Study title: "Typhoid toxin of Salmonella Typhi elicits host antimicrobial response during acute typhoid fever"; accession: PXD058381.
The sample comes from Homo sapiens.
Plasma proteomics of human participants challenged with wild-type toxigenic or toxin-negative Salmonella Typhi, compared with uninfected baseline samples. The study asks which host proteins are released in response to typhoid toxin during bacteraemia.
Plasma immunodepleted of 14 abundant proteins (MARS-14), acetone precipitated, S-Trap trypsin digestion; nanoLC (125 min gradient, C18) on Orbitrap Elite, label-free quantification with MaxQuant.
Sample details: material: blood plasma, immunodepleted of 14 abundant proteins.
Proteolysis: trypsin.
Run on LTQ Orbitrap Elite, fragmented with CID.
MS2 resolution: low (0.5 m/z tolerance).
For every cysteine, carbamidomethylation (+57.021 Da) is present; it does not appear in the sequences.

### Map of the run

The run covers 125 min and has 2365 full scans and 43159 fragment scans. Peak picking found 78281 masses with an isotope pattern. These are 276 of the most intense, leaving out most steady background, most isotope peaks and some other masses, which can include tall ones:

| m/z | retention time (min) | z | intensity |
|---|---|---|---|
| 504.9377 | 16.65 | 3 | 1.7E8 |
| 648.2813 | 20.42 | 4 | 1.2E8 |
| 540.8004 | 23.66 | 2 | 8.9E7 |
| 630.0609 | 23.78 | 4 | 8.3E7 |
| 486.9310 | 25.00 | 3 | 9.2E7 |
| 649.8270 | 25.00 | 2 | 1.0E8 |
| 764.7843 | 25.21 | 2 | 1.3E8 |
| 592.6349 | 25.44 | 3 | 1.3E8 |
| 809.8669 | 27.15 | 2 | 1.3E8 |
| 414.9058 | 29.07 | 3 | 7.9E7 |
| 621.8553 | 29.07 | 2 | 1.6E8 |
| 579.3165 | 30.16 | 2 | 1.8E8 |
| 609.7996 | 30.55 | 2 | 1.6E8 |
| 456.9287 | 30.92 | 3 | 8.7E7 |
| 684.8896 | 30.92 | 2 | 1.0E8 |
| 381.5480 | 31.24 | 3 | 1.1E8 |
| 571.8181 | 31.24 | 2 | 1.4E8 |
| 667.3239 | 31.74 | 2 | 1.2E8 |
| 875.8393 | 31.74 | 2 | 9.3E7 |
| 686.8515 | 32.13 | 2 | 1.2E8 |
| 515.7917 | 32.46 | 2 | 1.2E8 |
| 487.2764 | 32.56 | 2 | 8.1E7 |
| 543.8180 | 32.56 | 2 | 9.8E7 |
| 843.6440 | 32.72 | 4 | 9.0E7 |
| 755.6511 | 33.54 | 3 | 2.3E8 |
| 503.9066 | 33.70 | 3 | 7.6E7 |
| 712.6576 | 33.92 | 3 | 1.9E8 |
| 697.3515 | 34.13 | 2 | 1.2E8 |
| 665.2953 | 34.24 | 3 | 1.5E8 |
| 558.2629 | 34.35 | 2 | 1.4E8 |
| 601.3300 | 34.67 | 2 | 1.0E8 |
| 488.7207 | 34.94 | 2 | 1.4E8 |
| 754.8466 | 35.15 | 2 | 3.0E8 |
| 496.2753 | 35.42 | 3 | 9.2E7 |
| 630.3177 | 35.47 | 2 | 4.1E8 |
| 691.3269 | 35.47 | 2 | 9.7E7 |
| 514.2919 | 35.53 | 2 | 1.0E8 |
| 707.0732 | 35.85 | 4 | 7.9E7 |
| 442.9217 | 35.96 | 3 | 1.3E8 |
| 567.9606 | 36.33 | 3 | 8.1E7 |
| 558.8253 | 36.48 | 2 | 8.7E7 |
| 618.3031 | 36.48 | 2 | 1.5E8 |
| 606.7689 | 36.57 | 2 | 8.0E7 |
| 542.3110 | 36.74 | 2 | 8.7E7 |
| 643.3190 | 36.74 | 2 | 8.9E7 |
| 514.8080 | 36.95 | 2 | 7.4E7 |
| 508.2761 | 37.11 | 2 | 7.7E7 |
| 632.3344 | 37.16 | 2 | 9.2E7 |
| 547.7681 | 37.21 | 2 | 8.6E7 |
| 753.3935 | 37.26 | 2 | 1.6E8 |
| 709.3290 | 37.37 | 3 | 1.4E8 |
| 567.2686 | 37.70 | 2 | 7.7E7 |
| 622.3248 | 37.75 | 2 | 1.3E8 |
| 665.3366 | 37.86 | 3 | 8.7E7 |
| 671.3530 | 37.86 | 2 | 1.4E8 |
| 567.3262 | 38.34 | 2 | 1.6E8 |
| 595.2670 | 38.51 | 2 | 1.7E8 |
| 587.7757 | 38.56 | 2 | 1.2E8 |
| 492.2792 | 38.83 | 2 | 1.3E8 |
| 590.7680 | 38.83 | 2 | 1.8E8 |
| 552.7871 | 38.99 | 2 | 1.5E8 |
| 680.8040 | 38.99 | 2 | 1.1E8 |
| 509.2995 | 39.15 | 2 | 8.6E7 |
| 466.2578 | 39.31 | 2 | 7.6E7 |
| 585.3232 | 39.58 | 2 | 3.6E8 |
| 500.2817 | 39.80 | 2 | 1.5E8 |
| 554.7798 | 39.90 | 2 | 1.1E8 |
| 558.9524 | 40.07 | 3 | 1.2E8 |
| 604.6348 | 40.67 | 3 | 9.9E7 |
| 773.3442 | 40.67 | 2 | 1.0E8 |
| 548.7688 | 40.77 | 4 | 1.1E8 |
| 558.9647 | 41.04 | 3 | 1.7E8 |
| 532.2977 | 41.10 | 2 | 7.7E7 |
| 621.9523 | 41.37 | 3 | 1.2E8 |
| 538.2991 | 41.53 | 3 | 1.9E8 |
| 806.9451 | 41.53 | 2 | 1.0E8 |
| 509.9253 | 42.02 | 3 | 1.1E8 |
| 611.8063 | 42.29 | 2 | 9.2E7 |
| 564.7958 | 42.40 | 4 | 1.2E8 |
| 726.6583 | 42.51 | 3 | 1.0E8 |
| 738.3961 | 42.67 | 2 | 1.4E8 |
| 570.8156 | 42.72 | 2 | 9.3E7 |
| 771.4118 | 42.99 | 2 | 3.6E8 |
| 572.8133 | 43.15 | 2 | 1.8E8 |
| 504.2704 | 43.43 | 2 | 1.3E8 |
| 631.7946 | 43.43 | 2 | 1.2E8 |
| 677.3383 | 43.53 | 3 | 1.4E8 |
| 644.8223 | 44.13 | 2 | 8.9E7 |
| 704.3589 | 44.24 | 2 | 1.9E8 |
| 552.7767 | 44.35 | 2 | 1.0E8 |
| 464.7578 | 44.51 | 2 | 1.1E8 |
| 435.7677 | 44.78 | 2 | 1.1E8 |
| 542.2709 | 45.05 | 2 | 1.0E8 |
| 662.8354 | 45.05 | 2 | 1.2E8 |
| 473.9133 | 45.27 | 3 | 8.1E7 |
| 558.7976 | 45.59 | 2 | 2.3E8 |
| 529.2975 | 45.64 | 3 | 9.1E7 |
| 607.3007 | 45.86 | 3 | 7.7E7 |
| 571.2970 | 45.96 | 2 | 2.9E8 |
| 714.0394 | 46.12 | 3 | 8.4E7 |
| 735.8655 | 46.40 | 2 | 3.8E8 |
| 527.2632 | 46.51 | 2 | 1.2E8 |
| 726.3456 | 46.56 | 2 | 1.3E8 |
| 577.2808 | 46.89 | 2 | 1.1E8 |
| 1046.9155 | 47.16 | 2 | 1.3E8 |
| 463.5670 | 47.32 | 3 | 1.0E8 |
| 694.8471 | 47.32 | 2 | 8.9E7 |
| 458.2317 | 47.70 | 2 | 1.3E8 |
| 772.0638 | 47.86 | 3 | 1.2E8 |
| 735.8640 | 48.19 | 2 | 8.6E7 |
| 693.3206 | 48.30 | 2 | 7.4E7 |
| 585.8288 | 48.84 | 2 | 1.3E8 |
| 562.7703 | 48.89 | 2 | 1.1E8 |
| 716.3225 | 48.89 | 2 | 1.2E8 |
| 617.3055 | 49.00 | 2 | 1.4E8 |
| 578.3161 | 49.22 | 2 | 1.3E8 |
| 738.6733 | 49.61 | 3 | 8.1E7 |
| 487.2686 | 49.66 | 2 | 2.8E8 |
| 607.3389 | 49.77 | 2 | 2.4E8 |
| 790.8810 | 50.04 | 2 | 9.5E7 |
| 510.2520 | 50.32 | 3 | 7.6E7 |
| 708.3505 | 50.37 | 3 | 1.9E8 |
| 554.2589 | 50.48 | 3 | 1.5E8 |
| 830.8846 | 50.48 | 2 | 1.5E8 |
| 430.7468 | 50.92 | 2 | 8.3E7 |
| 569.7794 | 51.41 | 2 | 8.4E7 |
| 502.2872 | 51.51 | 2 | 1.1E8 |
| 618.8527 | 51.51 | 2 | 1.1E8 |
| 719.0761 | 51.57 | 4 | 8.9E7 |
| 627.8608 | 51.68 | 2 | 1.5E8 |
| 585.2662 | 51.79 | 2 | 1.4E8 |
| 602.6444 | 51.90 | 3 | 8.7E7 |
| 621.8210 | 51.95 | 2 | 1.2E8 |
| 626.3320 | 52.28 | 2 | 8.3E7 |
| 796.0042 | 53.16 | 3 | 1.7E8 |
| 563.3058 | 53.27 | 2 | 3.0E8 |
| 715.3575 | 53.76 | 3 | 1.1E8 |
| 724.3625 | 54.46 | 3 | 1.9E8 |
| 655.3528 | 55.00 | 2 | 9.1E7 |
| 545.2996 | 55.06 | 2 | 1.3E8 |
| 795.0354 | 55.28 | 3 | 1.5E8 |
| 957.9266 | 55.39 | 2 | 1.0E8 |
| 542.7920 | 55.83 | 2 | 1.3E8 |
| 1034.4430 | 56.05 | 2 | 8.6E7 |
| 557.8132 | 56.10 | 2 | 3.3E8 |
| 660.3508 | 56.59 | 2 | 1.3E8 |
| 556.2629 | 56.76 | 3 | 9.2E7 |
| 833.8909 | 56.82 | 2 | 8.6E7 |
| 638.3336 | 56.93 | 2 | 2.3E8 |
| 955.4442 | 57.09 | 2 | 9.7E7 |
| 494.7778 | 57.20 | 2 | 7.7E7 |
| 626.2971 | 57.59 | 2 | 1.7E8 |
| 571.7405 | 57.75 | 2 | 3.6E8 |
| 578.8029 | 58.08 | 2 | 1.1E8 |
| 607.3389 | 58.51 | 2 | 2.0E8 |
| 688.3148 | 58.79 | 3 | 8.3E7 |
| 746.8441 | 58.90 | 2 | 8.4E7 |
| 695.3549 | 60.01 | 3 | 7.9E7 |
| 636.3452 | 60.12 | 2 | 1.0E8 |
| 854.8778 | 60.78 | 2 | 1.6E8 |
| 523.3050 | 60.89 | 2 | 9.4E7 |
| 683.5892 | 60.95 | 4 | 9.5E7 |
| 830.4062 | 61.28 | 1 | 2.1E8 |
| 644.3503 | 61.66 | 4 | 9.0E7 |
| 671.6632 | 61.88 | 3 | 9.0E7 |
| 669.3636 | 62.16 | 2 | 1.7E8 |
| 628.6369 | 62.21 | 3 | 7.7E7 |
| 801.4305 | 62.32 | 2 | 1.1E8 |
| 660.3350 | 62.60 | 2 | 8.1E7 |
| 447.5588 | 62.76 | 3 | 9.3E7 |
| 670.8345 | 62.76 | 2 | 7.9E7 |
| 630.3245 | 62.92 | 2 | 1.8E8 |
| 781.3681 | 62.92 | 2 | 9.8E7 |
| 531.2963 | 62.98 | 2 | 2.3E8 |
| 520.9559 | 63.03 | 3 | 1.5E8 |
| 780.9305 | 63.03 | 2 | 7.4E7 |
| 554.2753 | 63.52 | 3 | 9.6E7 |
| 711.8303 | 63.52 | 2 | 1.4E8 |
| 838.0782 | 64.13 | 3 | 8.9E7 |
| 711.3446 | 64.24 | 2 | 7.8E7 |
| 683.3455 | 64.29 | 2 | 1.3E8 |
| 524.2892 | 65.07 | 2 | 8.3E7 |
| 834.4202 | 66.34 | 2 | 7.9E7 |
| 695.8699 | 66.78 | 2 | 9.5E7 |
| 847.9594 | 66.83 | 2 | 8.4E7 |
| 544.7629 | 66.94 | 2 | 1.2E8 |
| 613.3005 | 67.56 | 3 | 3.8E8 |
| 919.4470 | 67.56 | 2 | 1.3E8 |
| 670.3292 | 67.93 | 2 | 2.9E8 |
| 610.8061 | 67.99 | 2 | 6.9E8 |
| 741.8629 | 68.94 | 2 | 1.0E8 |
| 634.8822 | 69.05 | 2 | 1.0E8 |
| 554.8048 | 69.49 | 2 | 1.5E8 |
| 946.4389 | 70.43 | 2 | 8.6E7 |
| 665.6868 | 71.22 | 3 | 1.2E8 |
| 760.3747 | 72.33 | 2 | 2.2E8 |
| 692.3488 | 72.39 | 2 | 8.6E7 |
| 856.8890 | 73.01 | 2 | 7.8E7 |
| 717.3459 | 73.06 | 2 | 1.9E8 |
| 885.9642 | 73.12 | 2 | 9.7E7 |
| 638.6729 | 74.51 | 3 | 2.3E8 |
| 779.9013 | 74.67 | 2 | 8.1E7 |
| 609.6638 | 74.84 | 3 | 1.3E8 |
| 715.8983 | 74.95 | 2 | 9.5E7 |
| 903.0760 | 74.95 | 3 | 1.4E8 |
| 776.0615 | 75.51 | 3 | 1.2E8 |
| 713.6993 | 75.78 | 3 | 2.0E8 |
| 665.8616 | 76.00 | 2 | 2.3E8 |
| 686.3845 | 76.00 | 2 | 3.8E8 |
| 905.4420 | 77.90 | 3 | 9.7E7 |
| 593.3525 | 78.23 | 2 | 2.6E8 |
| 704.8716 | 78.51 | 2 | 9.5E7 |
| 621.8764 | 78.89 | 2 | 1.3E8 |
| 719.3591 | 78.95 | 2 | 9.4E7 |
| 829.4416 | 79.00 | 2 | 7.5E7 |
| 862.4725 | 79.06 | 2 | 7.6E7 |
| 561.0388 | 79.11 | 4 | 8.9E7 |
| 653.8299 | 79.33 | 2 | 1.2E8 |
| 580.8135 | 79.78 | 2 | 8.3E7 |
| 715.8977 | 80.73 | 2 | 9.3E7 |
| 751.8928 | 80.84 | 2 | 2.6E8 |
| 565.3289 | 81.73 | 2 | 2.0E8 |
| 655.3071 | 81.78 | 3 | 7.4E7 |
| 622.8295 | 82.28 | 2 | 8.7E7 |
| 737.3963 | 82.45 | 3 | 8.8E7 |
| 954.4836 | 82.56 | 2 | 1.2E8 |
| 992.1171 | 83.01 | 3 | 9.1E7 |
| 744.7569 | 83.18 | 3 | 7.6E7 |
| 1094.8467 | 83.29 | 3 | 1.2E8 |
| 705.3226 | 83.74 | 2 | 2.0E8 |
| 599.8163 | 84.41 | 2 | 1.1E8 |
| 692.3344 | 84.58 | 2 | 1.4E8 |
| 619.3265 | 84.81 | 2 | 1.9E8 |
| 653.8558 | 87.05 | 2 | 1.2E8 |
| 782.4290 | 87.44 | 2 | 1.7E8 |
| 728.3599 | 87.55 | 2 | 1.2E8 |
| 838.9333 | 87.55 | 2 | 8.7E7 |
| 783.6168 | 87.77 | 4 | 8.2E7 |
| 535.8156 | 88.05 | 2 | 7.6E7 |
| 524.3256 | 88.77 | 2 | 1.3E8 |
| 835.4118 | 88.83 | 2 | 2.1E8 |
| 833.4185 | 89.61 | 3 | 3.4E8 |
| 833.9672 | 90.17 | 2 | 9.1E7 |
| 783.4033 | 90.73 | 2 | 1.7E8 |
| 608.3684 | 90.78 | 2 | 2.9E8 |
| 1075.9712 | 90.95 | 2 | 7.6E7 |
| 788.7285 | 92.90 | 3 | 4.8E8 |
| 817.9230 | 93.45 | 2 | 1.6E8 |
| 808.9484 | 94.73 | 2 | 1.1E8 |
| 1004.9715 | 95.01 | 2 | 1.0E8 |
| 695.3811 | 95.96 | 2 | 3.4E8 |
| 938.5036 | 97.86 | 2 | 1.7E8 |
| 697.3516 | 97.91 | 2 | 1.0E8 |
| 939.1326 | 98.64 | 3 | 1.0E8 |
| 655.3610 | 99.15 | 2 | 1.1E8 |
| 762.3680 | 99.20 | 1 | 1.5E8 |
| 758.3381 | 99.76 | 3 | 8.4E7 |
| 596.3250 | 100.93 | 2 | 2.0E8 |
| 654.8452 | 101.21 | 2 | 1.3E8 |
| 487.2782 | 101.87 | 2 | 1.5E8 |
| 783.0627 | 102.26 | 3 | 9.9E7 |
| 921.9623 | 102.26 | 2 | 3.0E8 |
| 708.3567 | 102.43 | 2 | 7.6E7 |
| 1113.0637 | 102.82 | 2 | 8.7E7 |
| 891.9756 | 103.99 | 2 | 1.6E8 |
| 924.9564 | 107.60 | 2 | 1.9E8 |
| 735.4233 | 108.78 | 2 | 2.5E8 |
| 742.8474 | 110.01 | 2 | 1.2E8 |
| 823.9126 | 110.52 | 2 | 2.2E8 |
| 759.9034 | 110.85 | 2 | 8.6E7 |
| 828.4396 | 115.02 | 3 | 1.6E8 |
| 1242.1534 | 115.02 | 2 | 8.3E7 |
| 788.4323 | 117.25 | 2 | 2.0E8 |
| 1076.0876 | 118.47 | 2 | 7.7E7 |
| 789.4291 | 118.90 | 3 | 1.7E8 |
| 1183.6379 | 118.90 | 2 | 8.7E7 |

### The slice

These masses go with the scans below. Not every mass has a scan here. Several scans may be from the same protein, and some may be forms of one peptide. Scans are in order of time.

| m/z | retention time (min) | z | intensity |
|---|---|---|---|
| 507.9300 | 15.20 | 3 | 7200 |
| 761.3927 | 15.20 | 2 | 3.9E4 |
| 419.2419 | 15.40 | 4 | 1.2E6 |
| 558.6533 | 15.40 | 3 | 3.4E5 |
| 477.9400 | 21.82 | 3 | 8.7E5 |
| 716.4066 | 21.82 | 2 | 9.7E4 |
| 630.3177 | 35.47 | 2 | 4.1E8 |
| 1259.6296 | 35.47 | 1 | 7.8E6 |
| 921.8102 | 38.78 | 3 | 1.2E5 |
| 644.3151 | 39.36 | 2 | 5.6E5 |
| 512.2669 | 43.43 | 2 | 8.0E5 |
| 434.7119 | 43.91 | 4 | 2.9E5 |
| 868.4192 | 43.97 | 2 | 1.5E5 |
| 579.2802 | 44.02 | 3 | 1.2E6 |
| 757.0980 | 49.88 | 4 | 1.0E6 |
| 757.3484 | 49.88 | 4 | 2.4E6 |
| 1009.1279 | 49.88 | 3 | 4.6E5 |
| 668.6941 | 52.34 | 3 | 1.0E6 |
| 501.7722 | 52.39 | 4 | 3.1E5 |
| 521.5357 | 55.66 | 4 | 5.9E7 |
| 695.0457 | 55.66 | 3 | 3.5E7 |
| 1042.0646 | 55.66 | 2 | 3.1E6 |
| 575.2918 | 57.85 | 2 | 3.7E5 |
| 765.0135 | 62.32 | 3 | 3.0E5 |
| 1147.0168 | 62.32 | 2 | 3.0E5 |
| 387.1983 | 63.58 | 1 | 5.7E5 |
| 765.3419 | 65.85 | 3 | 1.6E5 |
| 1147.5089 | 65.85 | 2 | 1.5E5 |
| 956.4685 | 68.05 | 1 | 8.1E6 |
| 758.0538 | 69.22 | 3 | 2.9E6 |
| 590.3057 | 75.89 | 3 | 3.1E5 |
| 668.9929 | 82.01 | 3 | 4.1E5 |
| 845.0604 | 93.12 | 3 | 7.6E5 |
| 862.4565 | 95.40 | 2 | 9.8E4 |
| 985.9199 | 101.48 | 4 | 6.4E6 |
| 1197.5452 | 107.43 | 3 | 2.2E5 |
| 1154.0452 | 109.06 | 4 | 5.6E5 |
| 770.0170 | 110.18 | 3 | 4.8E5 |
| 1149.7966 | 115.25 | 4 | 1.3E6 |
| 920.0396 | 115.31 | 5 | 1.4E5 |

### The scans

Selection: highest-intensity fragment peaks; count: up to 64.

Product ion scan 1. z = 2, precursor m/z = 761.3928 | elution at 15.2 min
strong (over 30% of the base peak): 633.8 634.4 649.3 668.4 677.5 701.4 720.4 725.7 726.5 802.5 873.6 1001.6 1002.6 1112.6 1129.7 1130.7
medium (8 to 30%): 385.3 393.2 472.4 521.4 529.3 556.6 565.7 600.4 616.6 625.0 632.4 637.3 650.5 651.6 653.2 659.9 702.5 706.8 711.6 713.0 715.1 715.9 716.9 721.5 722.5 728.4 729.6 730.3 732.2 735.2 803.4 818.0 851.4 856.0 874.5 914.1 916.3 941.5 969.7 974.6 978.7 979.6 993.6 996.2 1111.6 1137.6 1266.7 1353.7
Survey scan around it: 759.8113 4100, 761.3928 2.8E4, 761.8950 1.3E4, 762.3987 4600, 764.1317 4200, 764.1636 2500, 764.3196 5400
What each peak is:
385.3	y_3
472.4	y_4
529.3	y_5
600.4	y_6
701.4	y_7
802.5	y_8
873.6	y_9
1001.6	y_10
1129.7	y_11
1266.7	y_12
633.8	y_12(2+)
1353.7	y_13
677.5	y_13(2+)
393.2	b_4
521.4	b_5
649.3	b_6
720.4	b_7
993.6	b_10
1137.6	b_12
1111.6	y_11-18
1112.6	y_11-17
702.5	y_7 13C
721.5	b_7 13C
874.5	y_9 13C
1002.6	y_10 13C
1130.7	y_11 13C
Suggested sequence: APSHQQATTAGSPLR
Certainty: 99%
Protein: Coagulation factor V (F5, P12259)

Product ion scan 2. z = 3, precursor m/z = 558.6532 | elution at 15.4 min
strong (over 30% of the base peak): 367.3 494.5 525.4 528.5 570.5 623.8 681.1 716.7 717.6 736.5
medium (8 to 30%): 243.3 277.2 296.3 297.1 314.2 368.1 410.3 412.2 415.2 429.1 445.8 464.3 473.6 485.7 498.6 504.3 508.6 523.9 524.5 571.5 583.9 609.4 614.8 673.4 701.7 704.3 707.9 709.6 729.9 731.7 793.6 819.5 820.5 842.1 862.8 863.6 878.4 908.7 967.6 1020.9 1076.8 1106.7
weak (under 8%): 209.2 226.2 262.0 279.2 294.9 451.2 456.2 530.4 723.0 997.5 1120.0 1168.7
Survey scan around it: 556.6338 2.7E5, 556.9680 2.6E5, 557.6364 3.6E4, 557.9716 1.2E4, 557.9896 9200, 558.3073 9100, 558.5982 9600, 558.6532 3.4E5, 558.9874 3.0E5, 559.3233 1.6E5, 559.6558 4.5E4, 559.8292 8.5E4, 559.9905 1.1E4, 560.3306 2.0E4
What each peak is:
570.5	y_5
820.5	y_7
623.8	y_11(2+)
681.1	y_12(2+)
716.7	y_13(2+)
243.3	b_2
314.2	b_3
429.1	b_4
279.2	b_5(2+)
967.6	b_9
456.2	y_4-17
226.2	b_2-17
296.3	b_3-18
297.1	b_3-17
412.2	b_4-17
571.5	y_5 13C
Suggested sequence: NKADKPLSIHPQGIR
Certainty: 99%
Protein: Coagulation factor V (F5, P12259)

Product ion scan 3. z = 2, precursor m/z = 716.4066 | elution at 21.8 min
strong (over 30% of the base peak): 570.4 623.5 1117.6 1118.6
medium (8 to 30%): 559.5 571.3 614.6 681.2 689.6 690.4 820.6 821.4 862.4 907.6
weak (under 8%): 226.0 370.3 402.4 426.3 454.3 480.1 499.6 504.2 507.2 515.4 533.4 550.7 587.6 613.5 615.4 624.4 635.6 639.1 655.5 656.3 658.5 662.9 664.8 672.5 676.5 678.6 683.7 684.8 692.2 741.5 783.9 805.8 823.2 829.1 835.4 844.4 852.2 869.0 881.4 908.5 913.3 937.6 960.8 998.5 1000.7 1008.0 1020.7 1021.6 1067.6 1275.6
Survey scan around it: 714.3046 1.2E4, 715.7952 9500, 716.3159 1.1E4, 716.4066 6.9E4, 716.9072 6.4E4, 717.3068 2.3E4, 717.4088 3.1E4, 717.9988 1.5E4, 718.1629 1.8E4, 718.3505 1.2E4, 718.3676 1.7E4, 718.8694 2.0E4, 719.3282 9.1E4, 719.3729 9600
Relative to scan 2, this peptide measures about 242.14 Da lighter. Shared peaks include that scan's y_5, y_7, y_11(2+) and y_12(2+).
What each peak is:
570.4	y_5
820.6	y_7
907.6	y_8
454.3	y_8(2+)
1020.7	y_9
1117.6	y_10
559.5	y_10(2+)
623.5	y_11(2+)
681.2	y_12(2+)
862.4	b_8
614.6	y_11-18(2+)
507.2	b_5-18
844.4	b_8-18
571.3	y_5 13C
821.4	y_7 13C
908.5	y_8 13C
1118.6	y_10 13C
Suggested sequence: ADKPLSIHPQGIR
Certainty: 99%
Protein: Coagulation factor V (F5, P12259)

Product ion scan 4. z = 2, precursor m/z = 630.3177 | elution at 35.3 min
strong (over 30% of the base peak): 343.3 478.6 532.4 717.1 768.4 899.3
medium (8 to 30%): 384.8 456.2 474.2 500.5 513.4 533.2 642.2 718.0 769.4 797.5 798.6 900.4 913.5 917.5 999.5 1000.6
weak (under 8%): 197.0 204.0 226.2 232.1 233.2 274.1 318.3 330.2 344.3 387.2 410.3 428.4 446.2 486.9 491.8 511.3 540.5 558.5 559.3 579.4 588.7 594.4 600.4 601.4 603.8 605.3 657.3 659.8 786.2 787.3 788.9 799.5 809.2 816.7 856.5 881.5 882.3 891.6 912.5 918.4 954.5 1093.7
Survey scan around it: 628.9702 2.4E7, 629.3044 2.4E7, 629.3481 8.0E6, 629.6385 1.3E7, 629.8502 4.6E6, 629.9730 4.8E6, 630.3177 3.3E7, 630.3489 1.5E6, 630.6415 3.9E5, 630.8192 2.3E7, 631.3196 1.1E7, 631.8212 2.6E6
What each peak is:
343.3	y_3
456.2	y_4
513.4	y_5
600.4	y_6
768.4	y_8
384.8	y_8(2+)
912.5	y_10
999.5	y_11
500.5	y_11(2+)
917.5	b_10
330.2	b_3-18
387.2	b_4-18
474.2	b_5-18
642.2	b_7-18
899.3	b_10-18
769.4	y_8 13C
900.4	b_10-18 13C
918.4	b_10 13C
Suggested sequence: EMSGSPASGIPVK
Certainty: 99%
Protein: Complement C4-B (C4B, P0C0L5) (or a close relative)

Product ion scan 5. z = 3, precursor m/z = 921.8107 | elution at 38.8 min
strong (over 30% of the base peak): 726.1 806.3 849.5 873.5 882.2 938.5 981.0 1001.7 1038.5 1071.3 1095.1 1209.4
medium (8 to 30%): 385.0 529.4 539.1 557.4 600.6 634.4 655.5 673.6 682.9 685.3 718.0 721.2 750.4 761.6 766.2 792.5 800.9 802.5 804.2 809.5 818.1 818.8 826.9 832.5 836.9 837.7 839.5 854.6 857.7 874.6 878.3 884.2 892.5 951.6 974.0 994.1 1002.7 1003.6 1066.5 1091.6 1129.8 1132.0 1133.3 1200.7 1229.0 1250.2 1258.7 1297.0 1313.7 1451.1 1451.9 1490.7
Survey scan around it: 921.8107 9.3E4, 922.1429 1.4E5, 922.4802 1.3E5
Compared with scan 1, this peptide measures about 1241.64 Da heavier. Shared peaks include scan 1's y_5, y_6, y_8, y_9, y_10 and y_11.
What each peak is:
529.4	y_5
600.6	y_6
802.5	y_8
873.5	y_9
1001.7	y_10
1129.8	y_11
726.1	y_14(2+)
761.6	y_15(2+)
938.5	y_18(2+)
1038.5	y_20(2+)
806.3	y_23(3+)
839.5	y_24(3+)
1313.7	b_12
818.1	b_15(2+)
882.2	b_16(2+)
874.6	y_9 13C
Suggested sequence: FTVNNLAEPQKAPSHQQATTAGSPLR
Certainty: 90%
Protein: Coagulation factor V (F5, P12259)

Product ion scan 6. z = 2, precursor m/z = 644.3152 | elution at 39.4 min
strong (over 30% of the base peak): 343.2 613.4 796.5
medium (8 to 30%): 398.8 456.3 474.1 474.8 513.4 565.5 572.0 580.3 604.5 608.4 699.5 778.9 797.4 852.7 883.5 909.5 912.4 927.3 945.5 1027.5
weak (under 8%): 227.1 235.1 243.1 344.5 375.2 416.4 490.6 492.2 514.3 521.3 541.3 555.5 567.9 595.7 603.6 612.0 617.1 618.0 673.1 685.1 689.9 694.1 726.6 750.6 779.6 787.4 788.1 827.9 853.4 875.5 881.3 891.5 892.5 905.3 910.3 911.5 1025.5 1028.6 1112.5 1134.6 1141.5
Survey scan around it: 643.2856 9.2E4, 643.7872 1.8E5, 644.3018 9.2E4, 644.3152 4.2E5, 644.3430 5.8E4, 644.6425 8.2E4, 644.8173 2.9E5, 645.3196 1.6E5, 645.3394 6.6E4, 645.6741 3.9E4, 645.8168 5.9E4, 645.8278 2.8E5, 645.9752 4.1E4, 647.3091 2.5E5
Relative to scan 4, the neutral mass is about 28.00 Da heavier. The peaks in common include scan 4's y_3, y_4 and y_5. Moved by the same mass, divided by the ion's charge: scan 4's b_10 to 945.5, y_8 to 796.5, y_8(2+) to 398.8, y_11 to 1027.5.
What each peak is:
343.2	y_3
456.3	y_4
513.4	y_5
699.5	y_7
796.5	y_8
398.8	y_8(2+)
883.5	y_9
1027.5	y_11
580.3	y_12(2+)
492.2	b_5
945.5	b_10
1141.5	b_12
243.1	b_2-18
474.1	b_5-18
797.4	y_8 13C
1028.6	y_11 13C
Suggested sequence: EMSGSPAS[Formyl]GIPVK
Certainty: 85%
Protein: Complement C4-B (C4B, P0C0L5) (or a close relative)

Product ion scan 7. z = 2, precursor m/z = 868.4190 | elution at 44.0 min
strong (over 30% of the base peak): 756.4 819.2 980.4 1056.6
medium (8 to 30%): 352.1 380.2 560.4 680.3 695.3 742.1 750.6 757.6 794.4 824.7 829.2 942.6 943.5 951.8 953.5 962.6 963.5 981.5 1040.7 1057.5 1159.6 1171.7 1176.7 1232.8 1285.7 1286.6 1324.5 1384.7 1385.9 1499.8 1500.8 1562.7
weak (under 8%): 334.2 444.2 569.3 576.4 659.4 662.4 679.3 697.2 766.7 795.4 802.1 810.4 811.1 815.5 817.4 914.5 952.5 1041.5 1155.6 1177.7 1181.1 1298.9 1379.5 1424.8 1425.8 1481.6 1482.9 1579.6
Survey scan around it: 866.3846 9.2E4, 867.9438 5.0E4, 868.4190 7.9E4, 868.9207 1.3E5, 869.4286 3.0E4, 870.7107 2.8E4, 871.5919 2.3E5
What each peak is:
560.4	y_4
659.4	y_5
756.4	y_6
942.6	y_7
1056.6	y_8
1171.7	y_9
1285.7	y_10
1384.7	y_11
1499.8	y_12
750.6	y_12(2+)
819.2	y_13(2+)
352.1	b_3
680.3	b_6
794.4	b_7
980.4	b_8
1176.7	b_10
1424.8	b_12
1481.6	y_12-18
334.2	b_3-18
662.4	b_6-18
962.6	b_8-18
1159.6	b_10-17
757.6	y_6 13C
795.4	b_7 13C
943.5	y_7 13C
981.5	b_8 13C
1057.5	y_8 13C
1177.7	b_10 13C
1286.6	y_10 13C
1500.8	y_12 13C
Suggested sequence: VHDVNDNWPVFTHR
Certainty: 99%
Protein: Cadherin-5 (CDH5, P33151)

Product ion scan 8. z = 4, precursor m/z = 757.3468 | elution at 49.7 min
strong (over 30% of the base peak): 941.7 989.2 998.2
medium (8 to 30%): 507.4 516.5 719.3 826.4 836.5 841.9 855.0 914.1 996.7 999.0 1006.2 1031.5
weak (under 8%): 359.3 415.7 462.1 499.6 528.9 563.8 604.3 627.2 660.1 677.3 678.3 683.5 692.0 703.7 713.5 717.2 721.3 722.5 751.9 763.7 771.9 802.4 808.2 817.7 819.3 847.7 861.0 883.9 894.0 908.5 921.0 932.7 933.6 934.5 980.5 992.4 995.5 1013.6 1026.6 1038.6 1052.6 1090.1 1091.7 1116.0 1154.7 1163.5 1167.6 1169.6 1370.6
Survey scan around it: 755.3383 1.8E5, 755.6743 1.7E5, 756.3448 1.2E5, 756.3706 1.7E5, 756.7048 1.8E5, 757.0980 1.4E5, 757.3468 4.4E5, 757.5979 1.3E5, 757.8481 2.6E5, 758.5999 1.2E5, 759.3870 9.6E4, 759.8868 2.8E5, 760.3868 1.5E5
What each peak is:
359.3	y_3
604.3	y_6
719.3	y_7
1031.5	y_10
516.5	y_10(2+)
836.5	y_15(2+)
826.4	b_8
941.7	b_17(2+)
998.2	b_18(2+)
1090.1	b_20(2+)
841.9	b_23(3+)
507.4	y_10-18(2+)
721.3	b_7-18
989.2	b_18-18(2+)
855.0	b_24-18(3+) or b_24-17(3+)
Suggested sequence: HLSQDTGSPSGMRPWEDLPSQDTGSPSR picked at isotope +1
Certainty: 85%
Protein: Coagulation factor V (F5, P12259)

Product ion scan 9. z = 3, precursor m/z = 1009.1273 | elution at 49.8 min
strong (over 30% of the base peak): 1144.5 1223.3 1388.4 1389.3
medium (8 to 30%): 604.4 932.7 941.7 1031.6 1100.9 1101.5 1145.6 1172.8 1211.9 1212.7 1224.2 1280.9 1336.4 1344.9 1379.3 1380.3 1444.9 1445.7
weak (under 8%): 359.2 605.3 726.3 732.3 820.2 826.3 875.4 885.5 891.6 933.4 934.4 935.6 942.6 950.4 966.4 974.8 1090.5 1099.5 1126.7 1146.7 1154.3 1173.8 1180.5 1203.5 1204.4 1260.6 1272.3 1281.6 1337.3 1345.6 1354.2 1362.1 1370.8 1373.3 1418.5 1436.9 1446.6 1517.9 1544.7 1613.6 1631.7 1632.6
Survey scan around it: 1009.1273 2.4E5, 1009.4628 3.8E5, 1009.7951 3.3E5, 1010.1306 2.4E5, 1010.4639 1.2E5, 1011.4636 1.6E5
What each peak is:
359.2	y_3
604.4	y_6
1031.6	y_10
1144.5	y_11
1100.9	y_20(2+)
1172.8	y_22(2+)
1223.3	y_23(2+)
1280.9	y_24(2+)
1344.9	y_25(2+)
1388.4	y_26(2+)
1444.9	y_27(2+)
826.3	b_8
726.3	b_14(2+)
941.7	b_17(2+)
1154.3	b_21(2+)
1211.9	b_22(2+)
1126.7	y_11-18
1379.3	y_26-18(2+)
1180.5	b_12-18
932.7	b_17-18(2+)
1281.6	b_24-18(2+)
605.3	y_6 13C
1145.6	y_11 13C
Suggested sequence: HLSQDTGSPSGMRPWEDLPSQDTGSPSR
Certainty: 99%
Protein: Coagulation factor V (F5, P12259)

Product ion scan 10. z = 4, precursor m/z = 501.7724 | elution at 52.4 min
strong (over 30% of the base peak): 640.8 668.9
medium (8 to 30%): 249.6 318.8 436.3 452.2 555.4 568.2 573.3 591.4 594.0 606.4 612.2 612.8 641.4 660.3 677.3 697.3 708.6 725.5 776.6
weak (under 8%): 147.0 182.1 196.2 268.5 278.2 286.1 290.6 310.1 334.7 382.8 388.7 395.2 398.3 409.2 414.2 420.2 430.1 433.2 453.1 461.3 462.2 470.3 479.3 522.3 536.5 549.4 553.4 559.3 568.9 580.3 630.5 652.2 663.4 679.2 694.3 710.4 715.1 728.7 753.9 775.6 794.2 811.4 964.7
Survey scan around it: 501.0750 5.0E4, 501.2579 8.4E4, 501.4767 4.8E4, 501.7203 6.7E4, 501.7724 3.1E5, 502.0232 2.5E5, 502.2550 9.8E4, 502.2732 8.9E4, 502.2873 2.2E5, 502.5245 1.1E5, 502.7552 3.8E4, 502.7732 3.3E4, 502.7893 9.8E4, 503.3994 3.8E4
What each peak is:
249.6	y_4(2+)
555.4	y_5
452.2	b_4
549.4	b_5
663.4	b_6
612.2	b_11(2+)
668.9	b_12(2+)
725.5	b_13(2+)
753.9	b_14(2+)
573.3	b_16(3+)
310.1	a_3
660.3	b_12-17(2+) or b_12-18(2+)
Suggested sequence: HTVNPNMKEDGILGPIIR
Certainty: 99%
Protein: Coagulation factor V (F5, P12259)

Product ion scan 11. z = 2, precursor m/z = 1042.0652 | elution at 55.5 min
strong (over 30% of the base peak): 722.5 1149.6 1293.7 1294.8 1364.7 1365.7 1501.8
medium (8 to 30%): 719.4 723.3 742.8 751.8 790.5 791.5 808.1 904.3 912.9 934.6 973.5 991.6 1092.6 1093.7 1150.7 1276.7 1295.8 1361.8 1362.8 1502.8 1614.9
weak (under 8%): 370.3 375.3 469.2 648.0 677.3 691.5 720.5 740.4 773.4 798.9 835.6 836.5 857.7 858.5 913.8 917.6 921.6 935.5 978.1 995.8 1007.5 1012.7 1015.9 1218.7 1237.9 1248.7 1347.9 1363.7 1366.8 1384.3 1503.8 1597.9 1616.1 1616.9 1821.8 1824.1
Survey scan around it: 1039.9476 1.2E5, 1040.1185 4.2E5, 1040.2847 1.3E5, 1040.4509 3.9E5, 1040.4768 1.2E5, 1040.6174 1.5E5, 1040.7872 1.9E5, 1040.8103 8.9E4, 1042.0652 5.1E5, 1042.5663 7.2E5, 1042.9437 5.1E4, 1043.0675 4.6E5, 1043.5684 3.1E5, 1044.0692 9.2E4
What each peak is:
375.3	y_3
722.5	y_6
835.6	y_7
1092.6	y_9
1149.6	y_10
1293.7	y_12
1364.7	y_13
1501.8	y_14
751.8	y_14(2+)
1614.9	y_15
808.1	y_15(2+)
857.7	y_16(2+)
921.6	y_17(2+)
370.3	b_3
469.2	b_4
719.4	b_6
790.5	b_7
934.6	b_9
991.6	b_10
1248.7	b_12
1361.8	b_13
1218.7	y_11-18
1276.7	y_12-17
1597.9	y_15-17
1824.1	y_17-18
773.4	b_7-17
917.6	b_9-17
973.5	b_10-18
691.5	a_6
720.5	b_6 13C
723.3	y_6 13C
791.5	b_7 13C
935.5	b_9 13C
1093.7	y_9 13C
1150.7	y_10 13C
1294.8	y_12 13C
1362.8	b_13 13C
1365.7	y_13 13C
1502.8	y_14 13C
1616.1	y_15 13C
Suggested sequence: LQQVLHAGSGPCLPHLLSR
Certainty: 99%
Protein: Alpha-2-antiplasmin (SERPINF2, P08697)

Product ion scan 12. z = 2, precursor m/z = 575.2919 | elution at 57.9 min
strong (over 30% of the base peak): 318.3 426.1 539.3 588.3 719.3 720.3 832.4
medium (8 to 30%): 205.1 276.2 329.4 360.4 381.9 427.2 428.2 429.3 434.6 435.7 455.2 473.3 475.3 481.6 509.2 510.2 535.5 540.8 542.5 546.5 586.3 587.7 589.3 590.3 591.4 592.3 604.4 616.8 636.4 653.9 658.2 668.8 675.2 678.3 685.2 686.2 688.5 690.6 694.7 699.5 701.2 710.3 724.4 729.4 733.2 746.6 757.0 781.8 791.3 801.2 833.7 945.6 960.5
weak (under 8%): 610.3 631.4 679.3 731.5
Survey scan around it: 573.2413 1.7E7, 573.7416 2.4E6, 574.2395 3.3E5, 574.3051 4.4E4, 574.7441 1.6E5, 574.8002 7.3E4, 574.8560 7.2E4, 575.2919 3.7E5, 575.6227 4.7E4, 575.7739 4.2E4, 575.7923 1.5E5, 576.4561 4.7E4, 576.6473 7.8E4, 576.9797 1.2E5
What each peak is:
475.3	y_4
604.4	y_5
719.3	y_6
832.4	y_7
945.6	y_8
473.3	y_8(2+)
205.1	b_2
318.3	b_3
546.5	b_5
675.2	b_6
360.4	y_3 or y_6(2+)
720.3	y_6 13C
Suggested sequence: FGLLDEDGK[Formyl]K
Certainty: 85%
Protein: Complement C4-B (C4B, P0C0L5) (or a close relative)

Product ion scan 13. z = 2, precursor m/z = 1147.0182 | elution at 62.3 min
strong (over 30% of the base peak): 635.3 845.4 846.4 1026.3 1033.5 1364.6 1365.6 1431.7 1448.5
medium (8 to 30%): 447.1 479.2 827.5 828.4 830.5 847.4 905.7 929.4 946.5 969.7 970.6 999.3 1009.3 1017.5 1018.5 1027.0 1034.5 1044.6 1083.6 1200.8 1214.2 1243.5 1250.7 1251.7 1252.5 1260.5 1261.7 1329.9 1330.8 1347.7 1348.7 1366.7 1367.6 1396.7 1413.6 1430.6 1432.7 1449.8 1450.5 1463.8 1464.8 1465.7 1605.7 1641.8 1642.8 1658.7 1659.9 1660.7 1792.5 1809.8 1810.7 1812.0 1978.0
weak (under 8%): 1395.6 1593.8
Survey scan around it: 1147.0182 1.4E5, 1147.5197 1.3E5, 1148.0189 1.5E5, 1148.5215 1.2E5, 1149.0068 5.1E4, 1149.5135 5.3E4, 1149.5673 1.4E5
What each peak is:
447.1	y_4
635.3	y_6
845.4	y_8
946.5	y_9
1033.5	y_10
1250.7	y_12
1364.6	y_13
1463.8	y_14
1809.8	y_17
905.7	y_17(2+)
969.7	y_18(2+)
1026.3	y_19(2+)
830.5	b_7
929.4	b_8
1260.5	b_11
1347.7	b_12
1448.5	b_13
1658.7	b_15
827.5	y_8-18
828.4	y_8-17
1083.6	b_10-17
1243.5	b_11-17
1430.6	b_13-18
1431.7	b_13-17
1641.8	b_15-17
1034.5	y_10 13C
1251.7	y_12 13C
1261.7	b_11 13C
1348.7	b_12 13C
1365.6	y_13 13C
1432.7	b_13-17 13C
1464.8	y_14 13C
1642.8	b_15-17 13C
1810.7	y_17 13C
Suggested sequence: LELQGCEVNGCSTPLGMENGK
Certainty: 99%
Protein: Coagulation factor V (F5, P12259)

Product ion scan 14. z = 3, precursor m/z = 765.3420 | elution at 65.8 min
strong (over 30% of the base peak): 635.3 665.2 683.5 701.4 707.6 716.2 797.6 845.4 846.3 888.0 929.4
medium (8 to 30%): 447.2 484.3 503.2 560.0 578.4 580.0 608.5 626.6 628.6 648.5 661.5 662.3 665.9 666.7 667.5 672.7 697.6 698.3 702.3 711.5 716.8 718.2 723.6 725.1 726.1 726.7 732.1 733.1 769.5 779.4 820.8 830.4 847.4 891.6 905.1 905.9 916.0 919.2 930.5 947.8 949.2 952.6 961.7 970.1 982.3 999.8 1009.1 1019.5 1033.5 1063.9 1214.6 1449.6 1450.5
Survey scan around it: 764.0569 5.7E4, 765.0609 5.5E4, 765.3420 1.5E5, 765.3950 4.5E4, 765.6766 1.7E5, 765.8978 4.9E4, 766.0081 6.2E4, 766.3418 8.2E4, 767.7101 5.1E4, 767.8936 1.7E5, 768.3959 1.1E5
Compared with scan 13, the neutral mass is about 0.98 Da heavier. Shared peaks include that scan's b_8, y_4, y_6, y_8, y_10, y_17(2+) and y_18(2+).
What each peak is:
447.2	y_4
578.4	y_5
635.3	y_6
845.4	y_8
1033.5	y_10
683.5	y_13(2+)
733.1	y_14(2+)
797.6	y_15(2+)
905.9	y_17(2+)
970.1	y_18(2+)
484.3	b_4
701.4	b_6
929.4	b_8
1449.6	b_13
716.2	b_13-18(2+)
830.4	b_7 or b_15(2+)
702.3	b_6 13C
846.3	y_8 13C
930.5	b_8 13C
Suggested sequence: LELQGCEVN[Deamidated]GCSTPLGMENGK
Certainty: 90%
Protein: Coagulation factor V (F5, P12259)

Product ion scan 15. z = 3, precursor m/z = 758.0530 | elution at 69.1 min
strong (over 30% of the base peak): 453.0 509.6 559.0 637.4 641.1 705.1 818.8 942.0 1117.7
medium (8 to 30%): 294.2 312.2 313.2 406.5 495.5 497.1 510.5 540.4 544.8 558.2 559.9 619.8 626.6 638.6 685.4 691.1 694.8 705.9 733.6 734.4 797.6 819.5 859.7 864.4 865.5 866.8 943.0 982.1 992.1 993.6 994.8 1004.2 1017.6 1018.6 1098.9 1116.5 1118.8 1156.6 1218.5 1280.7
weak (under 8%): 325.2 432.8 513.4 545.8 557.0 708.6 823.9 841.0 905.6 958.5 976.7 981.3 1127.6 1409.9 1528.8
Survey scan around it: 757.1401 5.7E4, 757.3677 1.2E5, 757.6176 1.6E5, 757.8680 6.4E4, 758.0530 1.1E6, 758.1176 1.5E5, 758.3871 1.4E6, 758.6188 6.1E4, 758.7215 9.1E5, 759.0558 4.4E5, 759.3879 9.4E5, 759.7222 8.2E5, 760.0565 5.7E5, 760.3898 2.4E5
What each peak is:
312.2	y_2
540.4	y_4
637.4	y_5
864.4	y_7
432.8	y_7(2+)
993.6	y_8
1156.6	y_9
453.0	b_8(2+)
1017.6	b_9
509.6	b_9(2+)
1116.5	b_10
559.0	b_10(2+)
705.1	b_12(2+)
818.8	b_14(2+)
866.8	b_15(2+)
981.3	b_17(2+)
294.2	y_2-18
638.6	y_5 13C
865.5	y_7 13C
994.8	y_8 13C
Suggested sequence: EGAIHREE[Dehydrated]LVYELNPLDHR
Certainty: 10%
Also possible: E[Dehydrated]GAIHREELVYELNPLDHR, 10%; EGAIHRE[Dehydrated]ELVYELNPLDHR, 10%
These differ only in where the modification sits.
Protein: Complement C4-B (C4B, P0C0L5) (or a close relative), if the peptide is right

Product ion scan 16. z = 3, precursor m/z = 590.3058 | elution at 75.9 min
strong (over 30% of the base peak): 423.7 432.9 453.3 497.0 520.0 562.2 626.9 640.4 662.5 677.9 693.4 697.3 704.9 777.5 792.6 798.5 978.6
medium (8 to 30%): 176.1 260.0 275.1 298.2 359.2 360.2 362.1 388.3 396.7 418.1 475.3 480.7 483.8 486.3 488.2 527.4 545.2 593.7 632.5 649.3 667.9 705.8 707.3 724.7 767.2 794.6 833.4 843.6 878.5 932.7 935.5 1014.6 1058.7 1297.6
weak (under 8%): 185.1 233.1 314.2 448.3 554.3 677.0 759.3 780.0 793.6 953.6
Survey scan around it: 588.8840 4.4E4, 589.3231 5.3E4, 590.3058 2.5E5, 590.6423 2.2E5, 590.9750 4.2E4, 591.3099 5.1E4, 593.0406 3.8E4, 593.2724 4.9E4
What each peak is:
359.2	y_3
662.5	y_6
777.5	y_7
432.9	y_8(2+)
767.2	y_14(2+)
298.2	b_5(2+)
792.6	b_7
396.7	b_7(2+)
453.3	b_8(2+)
497.0	b_9(2+)
554.3	b_10(2+)
640.4	b_12(2+)
759.3	y_7-18
488.2	b_9-18(2+)
693.4	b_6 or y_13(2+)
793.6	b_7 13C
Suggested sequence: VHFLPVVISDN[Deamidated]GMPSR
Certainty: 90%
Protein: Cadherin-5 (CDH5, P33151)

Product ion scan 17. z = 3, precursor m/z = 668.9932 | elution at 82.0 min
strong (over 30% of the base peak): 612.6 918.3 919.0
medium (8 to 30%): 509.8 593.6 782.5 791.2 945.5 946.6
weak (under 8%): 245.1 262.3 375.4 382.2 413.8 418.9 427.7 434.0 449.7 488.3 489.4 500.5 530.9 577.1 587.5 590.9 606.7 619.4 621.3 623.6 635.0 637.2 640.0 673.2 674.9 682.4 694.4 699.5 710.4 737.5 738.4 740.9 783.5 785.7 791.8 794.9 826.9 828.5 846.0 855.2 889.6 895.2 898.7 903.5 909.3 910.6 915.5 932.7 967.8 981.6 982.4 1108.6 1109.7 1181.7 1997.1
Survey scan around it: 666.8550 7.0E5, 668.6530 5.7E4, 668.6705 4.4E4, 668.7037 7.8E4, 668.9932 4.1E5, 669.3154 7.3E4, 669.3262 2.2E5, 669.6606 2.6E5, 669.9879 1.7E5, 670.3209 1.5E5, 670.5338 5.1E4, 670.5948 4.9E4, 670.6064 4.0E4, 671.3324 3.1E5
What each peak is:
262.3	y_2
375.4	y_3
488.3	y_4
619.4	y_5
782.5	y_6
945.5	y_7
1108.6	y_8
623.6	y_9(2+)
791.2	y_12(2+)
855.2	y_14(2+)
889.6	y_15(2+)
593.6	y_15(3+)
918.3	y_16(2+)
967.8	y_17(2+)
673.2	b_8
530.9	b_11(2+)
846.0	y_14-18(2+)
612.6	b_12(2+) or y_16(3+)
783.5	y_6 13C
Suggested sequence: AVGS[Dehydrated]GATFSHYYYMILSR
Certainty: 75%
Also possible: AVGSGAT[Dehydrated]FSHYYYMILSR, 10%
These differ only in where the modification sits.
Protein: Complement C4-B (C4B, P0C0L5) (or a close relative)

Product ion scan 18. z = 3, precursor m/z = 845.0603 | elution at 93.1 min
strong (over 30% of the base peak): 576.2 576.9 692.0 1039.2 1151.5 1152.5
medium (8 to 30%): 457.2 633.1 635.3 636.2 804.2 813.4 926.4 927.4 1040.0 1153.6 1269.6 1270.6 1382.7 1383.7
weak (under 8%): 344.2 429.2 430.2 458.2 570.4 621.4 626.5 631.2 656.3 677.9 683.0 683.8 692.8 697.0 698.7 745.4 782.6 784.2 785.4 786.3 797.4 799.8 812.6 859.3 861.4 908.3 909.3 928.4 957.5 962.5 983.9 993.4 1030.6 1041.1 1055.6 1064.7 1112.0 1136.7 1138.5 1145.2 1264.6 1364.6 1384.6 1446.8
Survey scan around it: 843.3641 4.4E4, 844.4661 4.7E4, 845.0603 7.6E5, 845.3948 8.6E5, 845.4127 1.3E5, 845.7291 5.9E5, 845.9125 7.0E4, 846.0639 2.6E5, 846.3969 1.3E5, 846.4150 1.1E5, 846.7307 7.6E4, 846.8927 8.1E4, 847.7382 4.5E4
What each peak is:
785.4	y_6
957.5	y_8
1151.5	y_10
576.2	y_10(2+)
1264.6	y_11
633.1	y_11(2+)
804.2	y_14(2+)
861.4	y_15(2+)
1039.2	y_19(2+)
344.2	b_3
457.2	b_4
1138.5	b_11
1269.6	b_12
635.3	b_12(2+)
1382.7	b_13
692.0	b_13(2+)
621.4	y_5-17
683.0	b_13-18(2+)
458.2	b_4 13C
786.3	y_6 13C
1152.5	y_10 13C
1270.6	b_12 13C
1383.7	b_13 13C
Suggested sequence: TLEIPGNSDPNMIPD[Dehydrated]GDFNSYVR
Certainty: 30%
Also possible: TLEIPGNSDPNMIPDGD[Dehydrated]FNSYVR, 5%
These differ only in where the modification sits.
Protein: Complement C4-B (C4B, P0C0L5) (or a close relative), if the peptide is right

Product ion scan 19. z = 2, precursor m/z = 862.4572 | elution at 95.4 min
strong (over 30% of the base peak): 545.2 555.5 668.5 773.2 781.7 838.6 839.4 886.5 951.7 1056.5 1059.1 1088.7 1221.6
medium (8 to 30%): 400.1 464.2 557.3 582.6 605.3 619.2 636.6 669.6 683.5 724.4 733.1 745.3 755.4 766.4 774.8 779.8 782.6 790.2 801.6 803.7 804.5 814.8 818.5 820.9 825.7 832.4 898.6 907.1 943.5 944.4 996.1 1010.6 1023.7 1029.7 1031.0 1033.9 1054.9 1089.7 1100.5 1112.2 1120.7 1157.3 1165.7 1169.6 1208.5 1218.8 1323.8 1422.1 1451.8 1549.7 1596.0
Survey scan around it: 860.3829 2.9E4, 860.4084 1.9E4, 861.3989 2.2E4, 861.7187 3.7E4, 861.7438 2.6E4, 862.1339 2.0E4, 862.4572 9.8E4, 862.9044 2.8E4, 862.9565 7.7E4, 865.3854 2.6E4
What each peak is:
555.5	y_5
668.5	y_6
781.7	y_7
838.6	y_8
951.7	y_9
1088.7	y_10
545.2	y_10(2+)
773.2	b_6
886.5	b_7
943.5	b_8
1056.5	b_9
1169.6	b_10
1323.8	b_12
1549.7	b_14
745.3	a_6
755.4	b_6-18 or y_13(2+)
669.6	y_6 13C
782.6	y_7 13C
839.4	y_8 13C
944.4	b_8 13C
1089.7	y_10 13C
Suggested sequence: [Formyl]-GEYEEHLGILGPIIR
Certainty: 80%
Protein: Coagulation factor V (F5, P12259), if the peptide is right

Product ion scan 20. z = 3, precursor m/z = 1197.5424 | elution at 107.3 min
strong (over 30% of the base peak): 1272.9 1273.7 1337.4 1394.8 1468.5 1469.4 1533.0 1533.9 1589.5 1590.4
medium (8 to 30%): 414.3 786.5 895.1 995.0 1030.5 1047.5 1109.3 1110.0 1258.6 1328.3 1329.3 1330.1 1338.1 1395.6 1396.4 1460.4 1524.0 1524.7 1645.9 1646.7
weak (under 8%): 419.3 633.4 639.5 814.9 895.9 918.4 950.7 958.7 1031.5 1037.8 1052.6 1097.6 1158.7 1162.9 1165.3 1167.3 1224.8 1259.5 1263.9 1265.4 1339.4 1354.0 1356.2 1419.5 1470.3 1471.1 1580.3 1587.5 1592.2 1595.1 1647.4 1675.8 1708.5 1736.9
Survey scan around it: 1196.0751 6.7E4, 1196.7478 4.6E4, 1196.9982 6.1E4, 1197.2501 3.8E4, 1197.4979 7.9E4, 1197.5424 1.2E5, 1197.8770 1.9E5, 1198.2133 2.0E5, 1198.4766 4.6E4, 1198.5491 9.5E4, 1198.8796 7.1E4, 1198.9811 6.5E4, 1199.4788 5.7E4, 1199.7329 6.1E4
What each peak is:
419.3	y_3
633.4	y_5
1258.6	y_10
814.9	y_13(2+)
895.1	y_14(2+)
1109.3	y_18(2+)
1272.9	y_21(2+)
1337.4	y_22(2+)
1394.8	y_23(2+)
1468.5	y_24(2+)
1533.0	y_25(2+)
1589.5	y_26(2+)
1645.9	y_27(2+)
1097.6	y_27(3+)
414.3	b_3
918.4	b_7
1047.5	b_8
1167.3	b_19(2+)
1328.3	y_22-18(2+)
1524.0	y_25-18(2+)
1580.3	y_26-18(2+)
786.5	b_6-17
1030.5	b_8-17
1031.5	b_8-17 13C
1259.5	y_10 13C
Suggested sequence: WNILEFDEPTENDAQCLTRPYYSDVDIMR
Certainty: 99%
Protein: Coagulation factor V (F5, P12259)

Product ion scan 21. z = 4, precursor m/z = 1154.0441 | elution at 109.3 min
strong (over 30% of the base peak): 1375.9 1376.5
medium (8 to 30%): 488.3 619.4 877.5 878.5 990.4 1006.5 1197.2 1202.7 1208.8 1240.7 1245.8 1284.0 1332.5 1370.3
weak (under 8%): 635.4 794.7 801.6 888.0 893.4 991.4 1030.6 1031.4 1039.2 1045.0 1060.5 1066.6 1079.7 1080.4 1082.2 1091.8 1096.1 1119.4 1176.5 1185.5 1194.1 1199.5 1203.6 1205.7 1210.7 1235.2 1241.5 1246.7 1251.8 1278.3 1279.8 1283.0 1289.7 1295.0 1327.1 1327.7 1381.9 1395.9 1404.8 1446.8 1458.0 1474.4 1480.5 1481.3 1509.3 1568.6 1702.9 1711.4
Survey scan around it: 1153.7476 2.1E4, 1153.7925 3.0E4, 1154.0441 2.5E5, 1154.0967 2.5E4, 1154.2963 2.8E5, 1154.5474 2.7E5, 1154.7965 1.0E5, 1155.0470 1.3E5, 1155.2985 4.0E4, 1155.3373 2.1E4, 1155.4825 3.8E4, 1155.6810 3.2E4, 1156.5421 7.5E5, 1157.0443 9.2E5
What each peak is:
488.3	y_4
635.4	y_5
893.4	y_7
1006.5	y_8
1509.3	b_27(2+)
1240.7	b_33(3+)
1284.0	b_34(3+)
1375.9	b_36(3+)
1376.5	y_11-17
1327.7	b_12-17
Suggested sequence: LEPGKEYLIMGLDGATYDLEGHPQYLLDSNSWIEEM[Oxidation]PSER picked at isotope +1
Certainty: 80%
Protein: Complement C4-B (C4B, P0C0L5) (or a close relative), if the peptide is right

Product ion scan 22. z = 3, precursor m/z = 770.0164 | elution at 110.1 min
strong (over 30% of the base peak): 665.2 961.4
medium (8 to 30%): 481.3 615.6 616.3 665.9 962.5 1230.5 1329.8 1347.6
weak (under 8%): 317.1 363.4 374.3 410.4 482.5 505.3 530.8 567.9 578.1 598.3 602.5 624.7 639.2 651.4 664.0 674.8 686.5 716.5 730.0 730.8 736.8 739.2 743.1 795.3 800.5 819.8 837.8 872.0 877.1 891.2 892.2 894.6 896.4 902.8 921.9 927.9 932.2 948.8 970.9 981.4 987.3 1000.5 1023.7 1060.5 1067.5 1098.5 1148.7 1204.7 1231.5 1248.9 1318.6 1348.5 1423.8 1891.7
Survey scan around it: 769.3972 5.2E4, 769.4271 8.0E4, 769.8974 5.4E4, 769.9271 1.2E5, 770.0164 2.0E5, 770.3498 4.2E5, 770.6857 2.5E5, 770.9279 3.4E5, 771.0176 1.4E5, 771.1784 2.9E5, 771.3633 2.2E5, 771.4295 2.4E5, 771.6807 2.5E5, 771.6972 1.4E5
What each peak is:
374.3	y_3
505.3	y_4
961.4	y_8
481.3	y_8(2+)
1060.5	y_9
530.8	y_9(2+)
743.1	b_6
1000.5	b_8
1347.6	b_11
1067.5	b_18(2+)
1230.5	b_10-18
615.6	b_10-18(2+)
1329.8	b_11-18
665.2	b_11-18(2+)
962.5	y_8 13C
1231.5	b_10-18 13C
1348.5	b_11 13C
Suggested sequence: [Formyl]-DSFHLDEQFTVPVEMMQAR
Certainty: 30%
Protein: Alpha-2-antiplasmin (SERPINF2, P08697), if the peptide is right

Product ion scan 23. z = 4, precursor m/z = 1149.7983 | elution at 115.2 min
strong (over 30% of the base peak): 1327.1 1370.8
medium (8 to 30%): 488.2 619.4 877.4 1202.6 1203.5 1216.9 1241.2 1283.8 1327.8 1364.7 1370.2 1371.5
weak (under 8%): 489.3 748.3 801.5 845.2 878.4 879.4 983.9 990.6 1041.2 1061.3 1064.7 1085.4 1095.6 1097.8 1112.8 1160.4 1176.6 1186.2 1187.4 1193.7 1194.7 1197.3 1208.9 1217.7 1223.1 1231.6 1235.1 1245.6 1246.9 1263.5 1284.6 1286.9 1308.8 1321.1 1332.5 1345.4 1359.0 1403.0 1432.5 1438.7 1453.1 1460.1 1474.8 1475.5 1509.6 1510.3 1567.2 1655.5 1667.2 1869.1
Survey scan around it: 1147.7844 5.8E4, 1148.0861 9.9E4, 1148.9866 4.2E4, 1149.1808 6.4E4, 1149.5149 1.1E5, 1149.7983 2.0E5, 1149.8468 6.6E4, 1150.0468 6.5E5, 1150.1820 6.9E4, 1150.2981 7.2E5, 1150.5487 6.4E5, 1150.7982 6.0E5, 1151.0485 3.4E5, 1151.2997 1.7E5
What each peak is:
488.2	y_4
619.4	y_5
748.3	y_6
877.4	y_7
990.6	y_8
1176.6	y_9
1263.5	y_10
1097.8	y_18(2+)
1194.7	y_20(2+)
1231.6	b_11
845.2	b_16(2+)
1202.6	b_22(2+)
1283.8	b_34(3+)
1327.1	b_35(3+)
1245.6	y_10-18
1216.9	y_32-18(3+)
1327.8	b_12-17
489.3	y_4 13C
878.4	y_7 13C
Suggested sequence: LEPGKEYLIMGLDGATYDLEGHPQYLLDSNSWIEEMPSER
Certainty: 90%
Protein: Complement C4-B (C4B, P0C0L5) (or a close relative)

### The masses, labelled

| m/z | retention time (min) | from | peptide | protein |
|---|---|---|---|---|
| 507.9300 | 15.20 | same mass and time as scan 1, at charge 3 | APSHQQATTAGSPLR | F5 |
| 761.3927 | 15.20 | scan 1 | APSHQQATTAGSPLR | F5 |
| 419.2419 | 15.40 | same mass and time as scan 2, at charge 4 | NKADKPLSIHPQGIR | F5 |
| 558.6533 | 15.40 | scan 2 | NKADKPLSIHPQGIR | F5 |
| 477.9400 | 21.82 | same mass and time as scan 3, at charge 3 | ADKPLSIHPQGIR | F5 |
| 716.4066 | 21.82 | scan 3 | ADKPLSIHPQGIR | F5 |
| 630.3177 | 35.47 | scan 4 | EMSGSPASGIPVK | C4B (or a close relative) |
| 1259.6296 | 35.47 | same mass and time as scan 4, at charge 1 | EMSGSPASGIPVK | C4B (or a close relative) |
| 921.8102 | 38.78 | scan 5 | FTVNNLAEPQKAPSHQQATTAGSPLR | F5 |
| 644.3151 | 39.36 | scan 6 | EMSGSPAS[Formyl]GIPVK | C4B (or a close relative) |
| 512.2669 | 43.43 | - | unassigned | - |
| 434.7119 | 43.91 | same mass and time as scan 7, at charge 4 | VHDVNDNWPVFTHR | CDH5 |
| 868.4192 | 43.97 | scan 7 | VHDVNDNWPVFTHR | CDH5 |
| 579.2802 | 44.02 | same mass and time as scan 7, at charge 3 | VHDVNDNWPVFTHR | CDH5 |
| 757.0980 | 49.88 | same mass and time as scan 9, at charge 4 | HLSQDTGSPSGMRPWEDLPSQDTGSPSR | F5 |
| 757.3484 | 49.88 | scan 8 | HLSQDTGSPSGMRPWEDLPSQDTGSPSR picked at isotope +1 | F5 |
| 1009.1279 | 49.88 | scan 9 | HLSQDTGSPSGMRPWEDLPSQDTGSPSR | F5 |
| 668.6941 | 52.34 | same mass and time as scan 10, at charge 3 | HTVNPNMKEDGILGPIIR | F5 |
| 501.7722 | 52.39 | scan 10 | HTVNPNMKEDGILGPIIR | F5 |
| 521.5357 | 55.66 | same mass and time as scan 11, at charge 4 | LQQVLHAGSGPCLPHLLSR | SERPINF2 |
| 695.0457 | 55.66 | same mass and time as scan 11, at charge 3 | LQQVLHAGSGPCLPHLLSR | SERPINF2 |
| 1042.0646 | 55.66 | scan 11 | LQQVLHAGSGPCLPHLLSR | SERPINF2 |
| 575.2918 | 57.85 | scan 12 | FGLLDEDGK[Formyl]K | C4B (or a close relative) |
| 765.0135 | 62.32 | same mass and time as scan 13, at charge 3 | LELQGCEVNGCSTPLGMENGK | F5 |
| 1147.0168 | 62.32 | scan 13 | LELQGCEVNGCSTPLGMENGK | F5 |
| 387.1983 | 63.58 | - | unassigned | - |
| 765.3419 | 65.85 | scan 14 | LELQGCEVN[Deamidated]GCSTPLGMENGK | F5 |
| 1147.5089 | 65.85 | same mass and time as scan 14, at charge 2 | LELQGCEVN[Deamidated]GCSTPLGMENGK | F5 |
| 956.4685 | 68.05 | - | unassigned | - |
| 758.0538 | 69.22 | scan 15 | EGAIHREE[Dehydrated]LVYELNPLDHR (only a guess) | C4B (or a close relative), if the peptide is right |
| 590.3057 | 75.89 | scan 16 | VHFLPVVISDN[Deamidated]GMPSR | CDH5 |
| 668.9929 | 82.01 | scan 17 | AVGS[Dehydrated]GATFSHYYYMILSR (site uncertain) | C4B (or a close relative) |
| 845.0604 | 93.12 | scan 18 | TLEIPGNSDPNMIPD[Dehydrated]GDFNSYVR (only a guess) | C4B (or a close relative), if the peptide is right |
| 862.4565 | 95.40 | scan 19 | [Formyl]-GEYEEHLGILGPIIR (uncertain) | F5, if the peptide is right |
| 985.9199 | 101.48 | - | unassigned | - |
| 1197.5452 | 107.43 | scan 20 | WNILEFDEPTENDAQCLTRPYYSDVDIMR | F5 |
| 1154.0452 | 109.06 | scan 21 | LEPGKEYLIMGLDGATYDLEGHPQYLLDSNSWIEEM[Oxidation]PSER picked at isotope +1 (uncertain) | C4B (or a close relative), if the peptide is right |
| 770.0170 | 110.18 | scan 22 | [Formyl]-DSFHLDEQFTVPVEMMQAR (only a guess) | SERPINF2, if the peptide is right |
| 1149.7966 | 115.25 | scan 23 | LEPGKEYLIMGLDGATYDLEGHPQYLLDSNSWIEEMPSER | C4B (or a close relative) |
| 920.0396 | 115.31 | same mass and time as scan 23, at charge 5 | LEPGKEYLIMGLDGATYDLEGHPQYLLDSNSWIEEMPSER | C4B (or a close relative) |

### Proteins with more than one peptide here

- Scans 1, 2, 3, 5, 8, 9, 10, 13, 14 and 20: 8 peptides of Coagulation factor V (F5, P12259). These scans cover residues 104-118, 407-424, 485-513, 786-811, 893-920 and 2056-2076 of its 2224 residues. Scan 19 may belong here too.
- Scans 4, 6, 12, 17 and 23: 4 peptides of Complement C4-B (C4B, P0C0L5). These scans cover residues 284-293, 392-404, 495-512 and 1677-1716 of its 1744 residues. Each could also come from a close relative. Scans 15, 18 and 21 may belong here too.
- Scans 7 and 16: 2 peptides of Cadherin-5 (CDH5, P33151). These scans cover residues 141-154 and 550-565 of its 784 residues.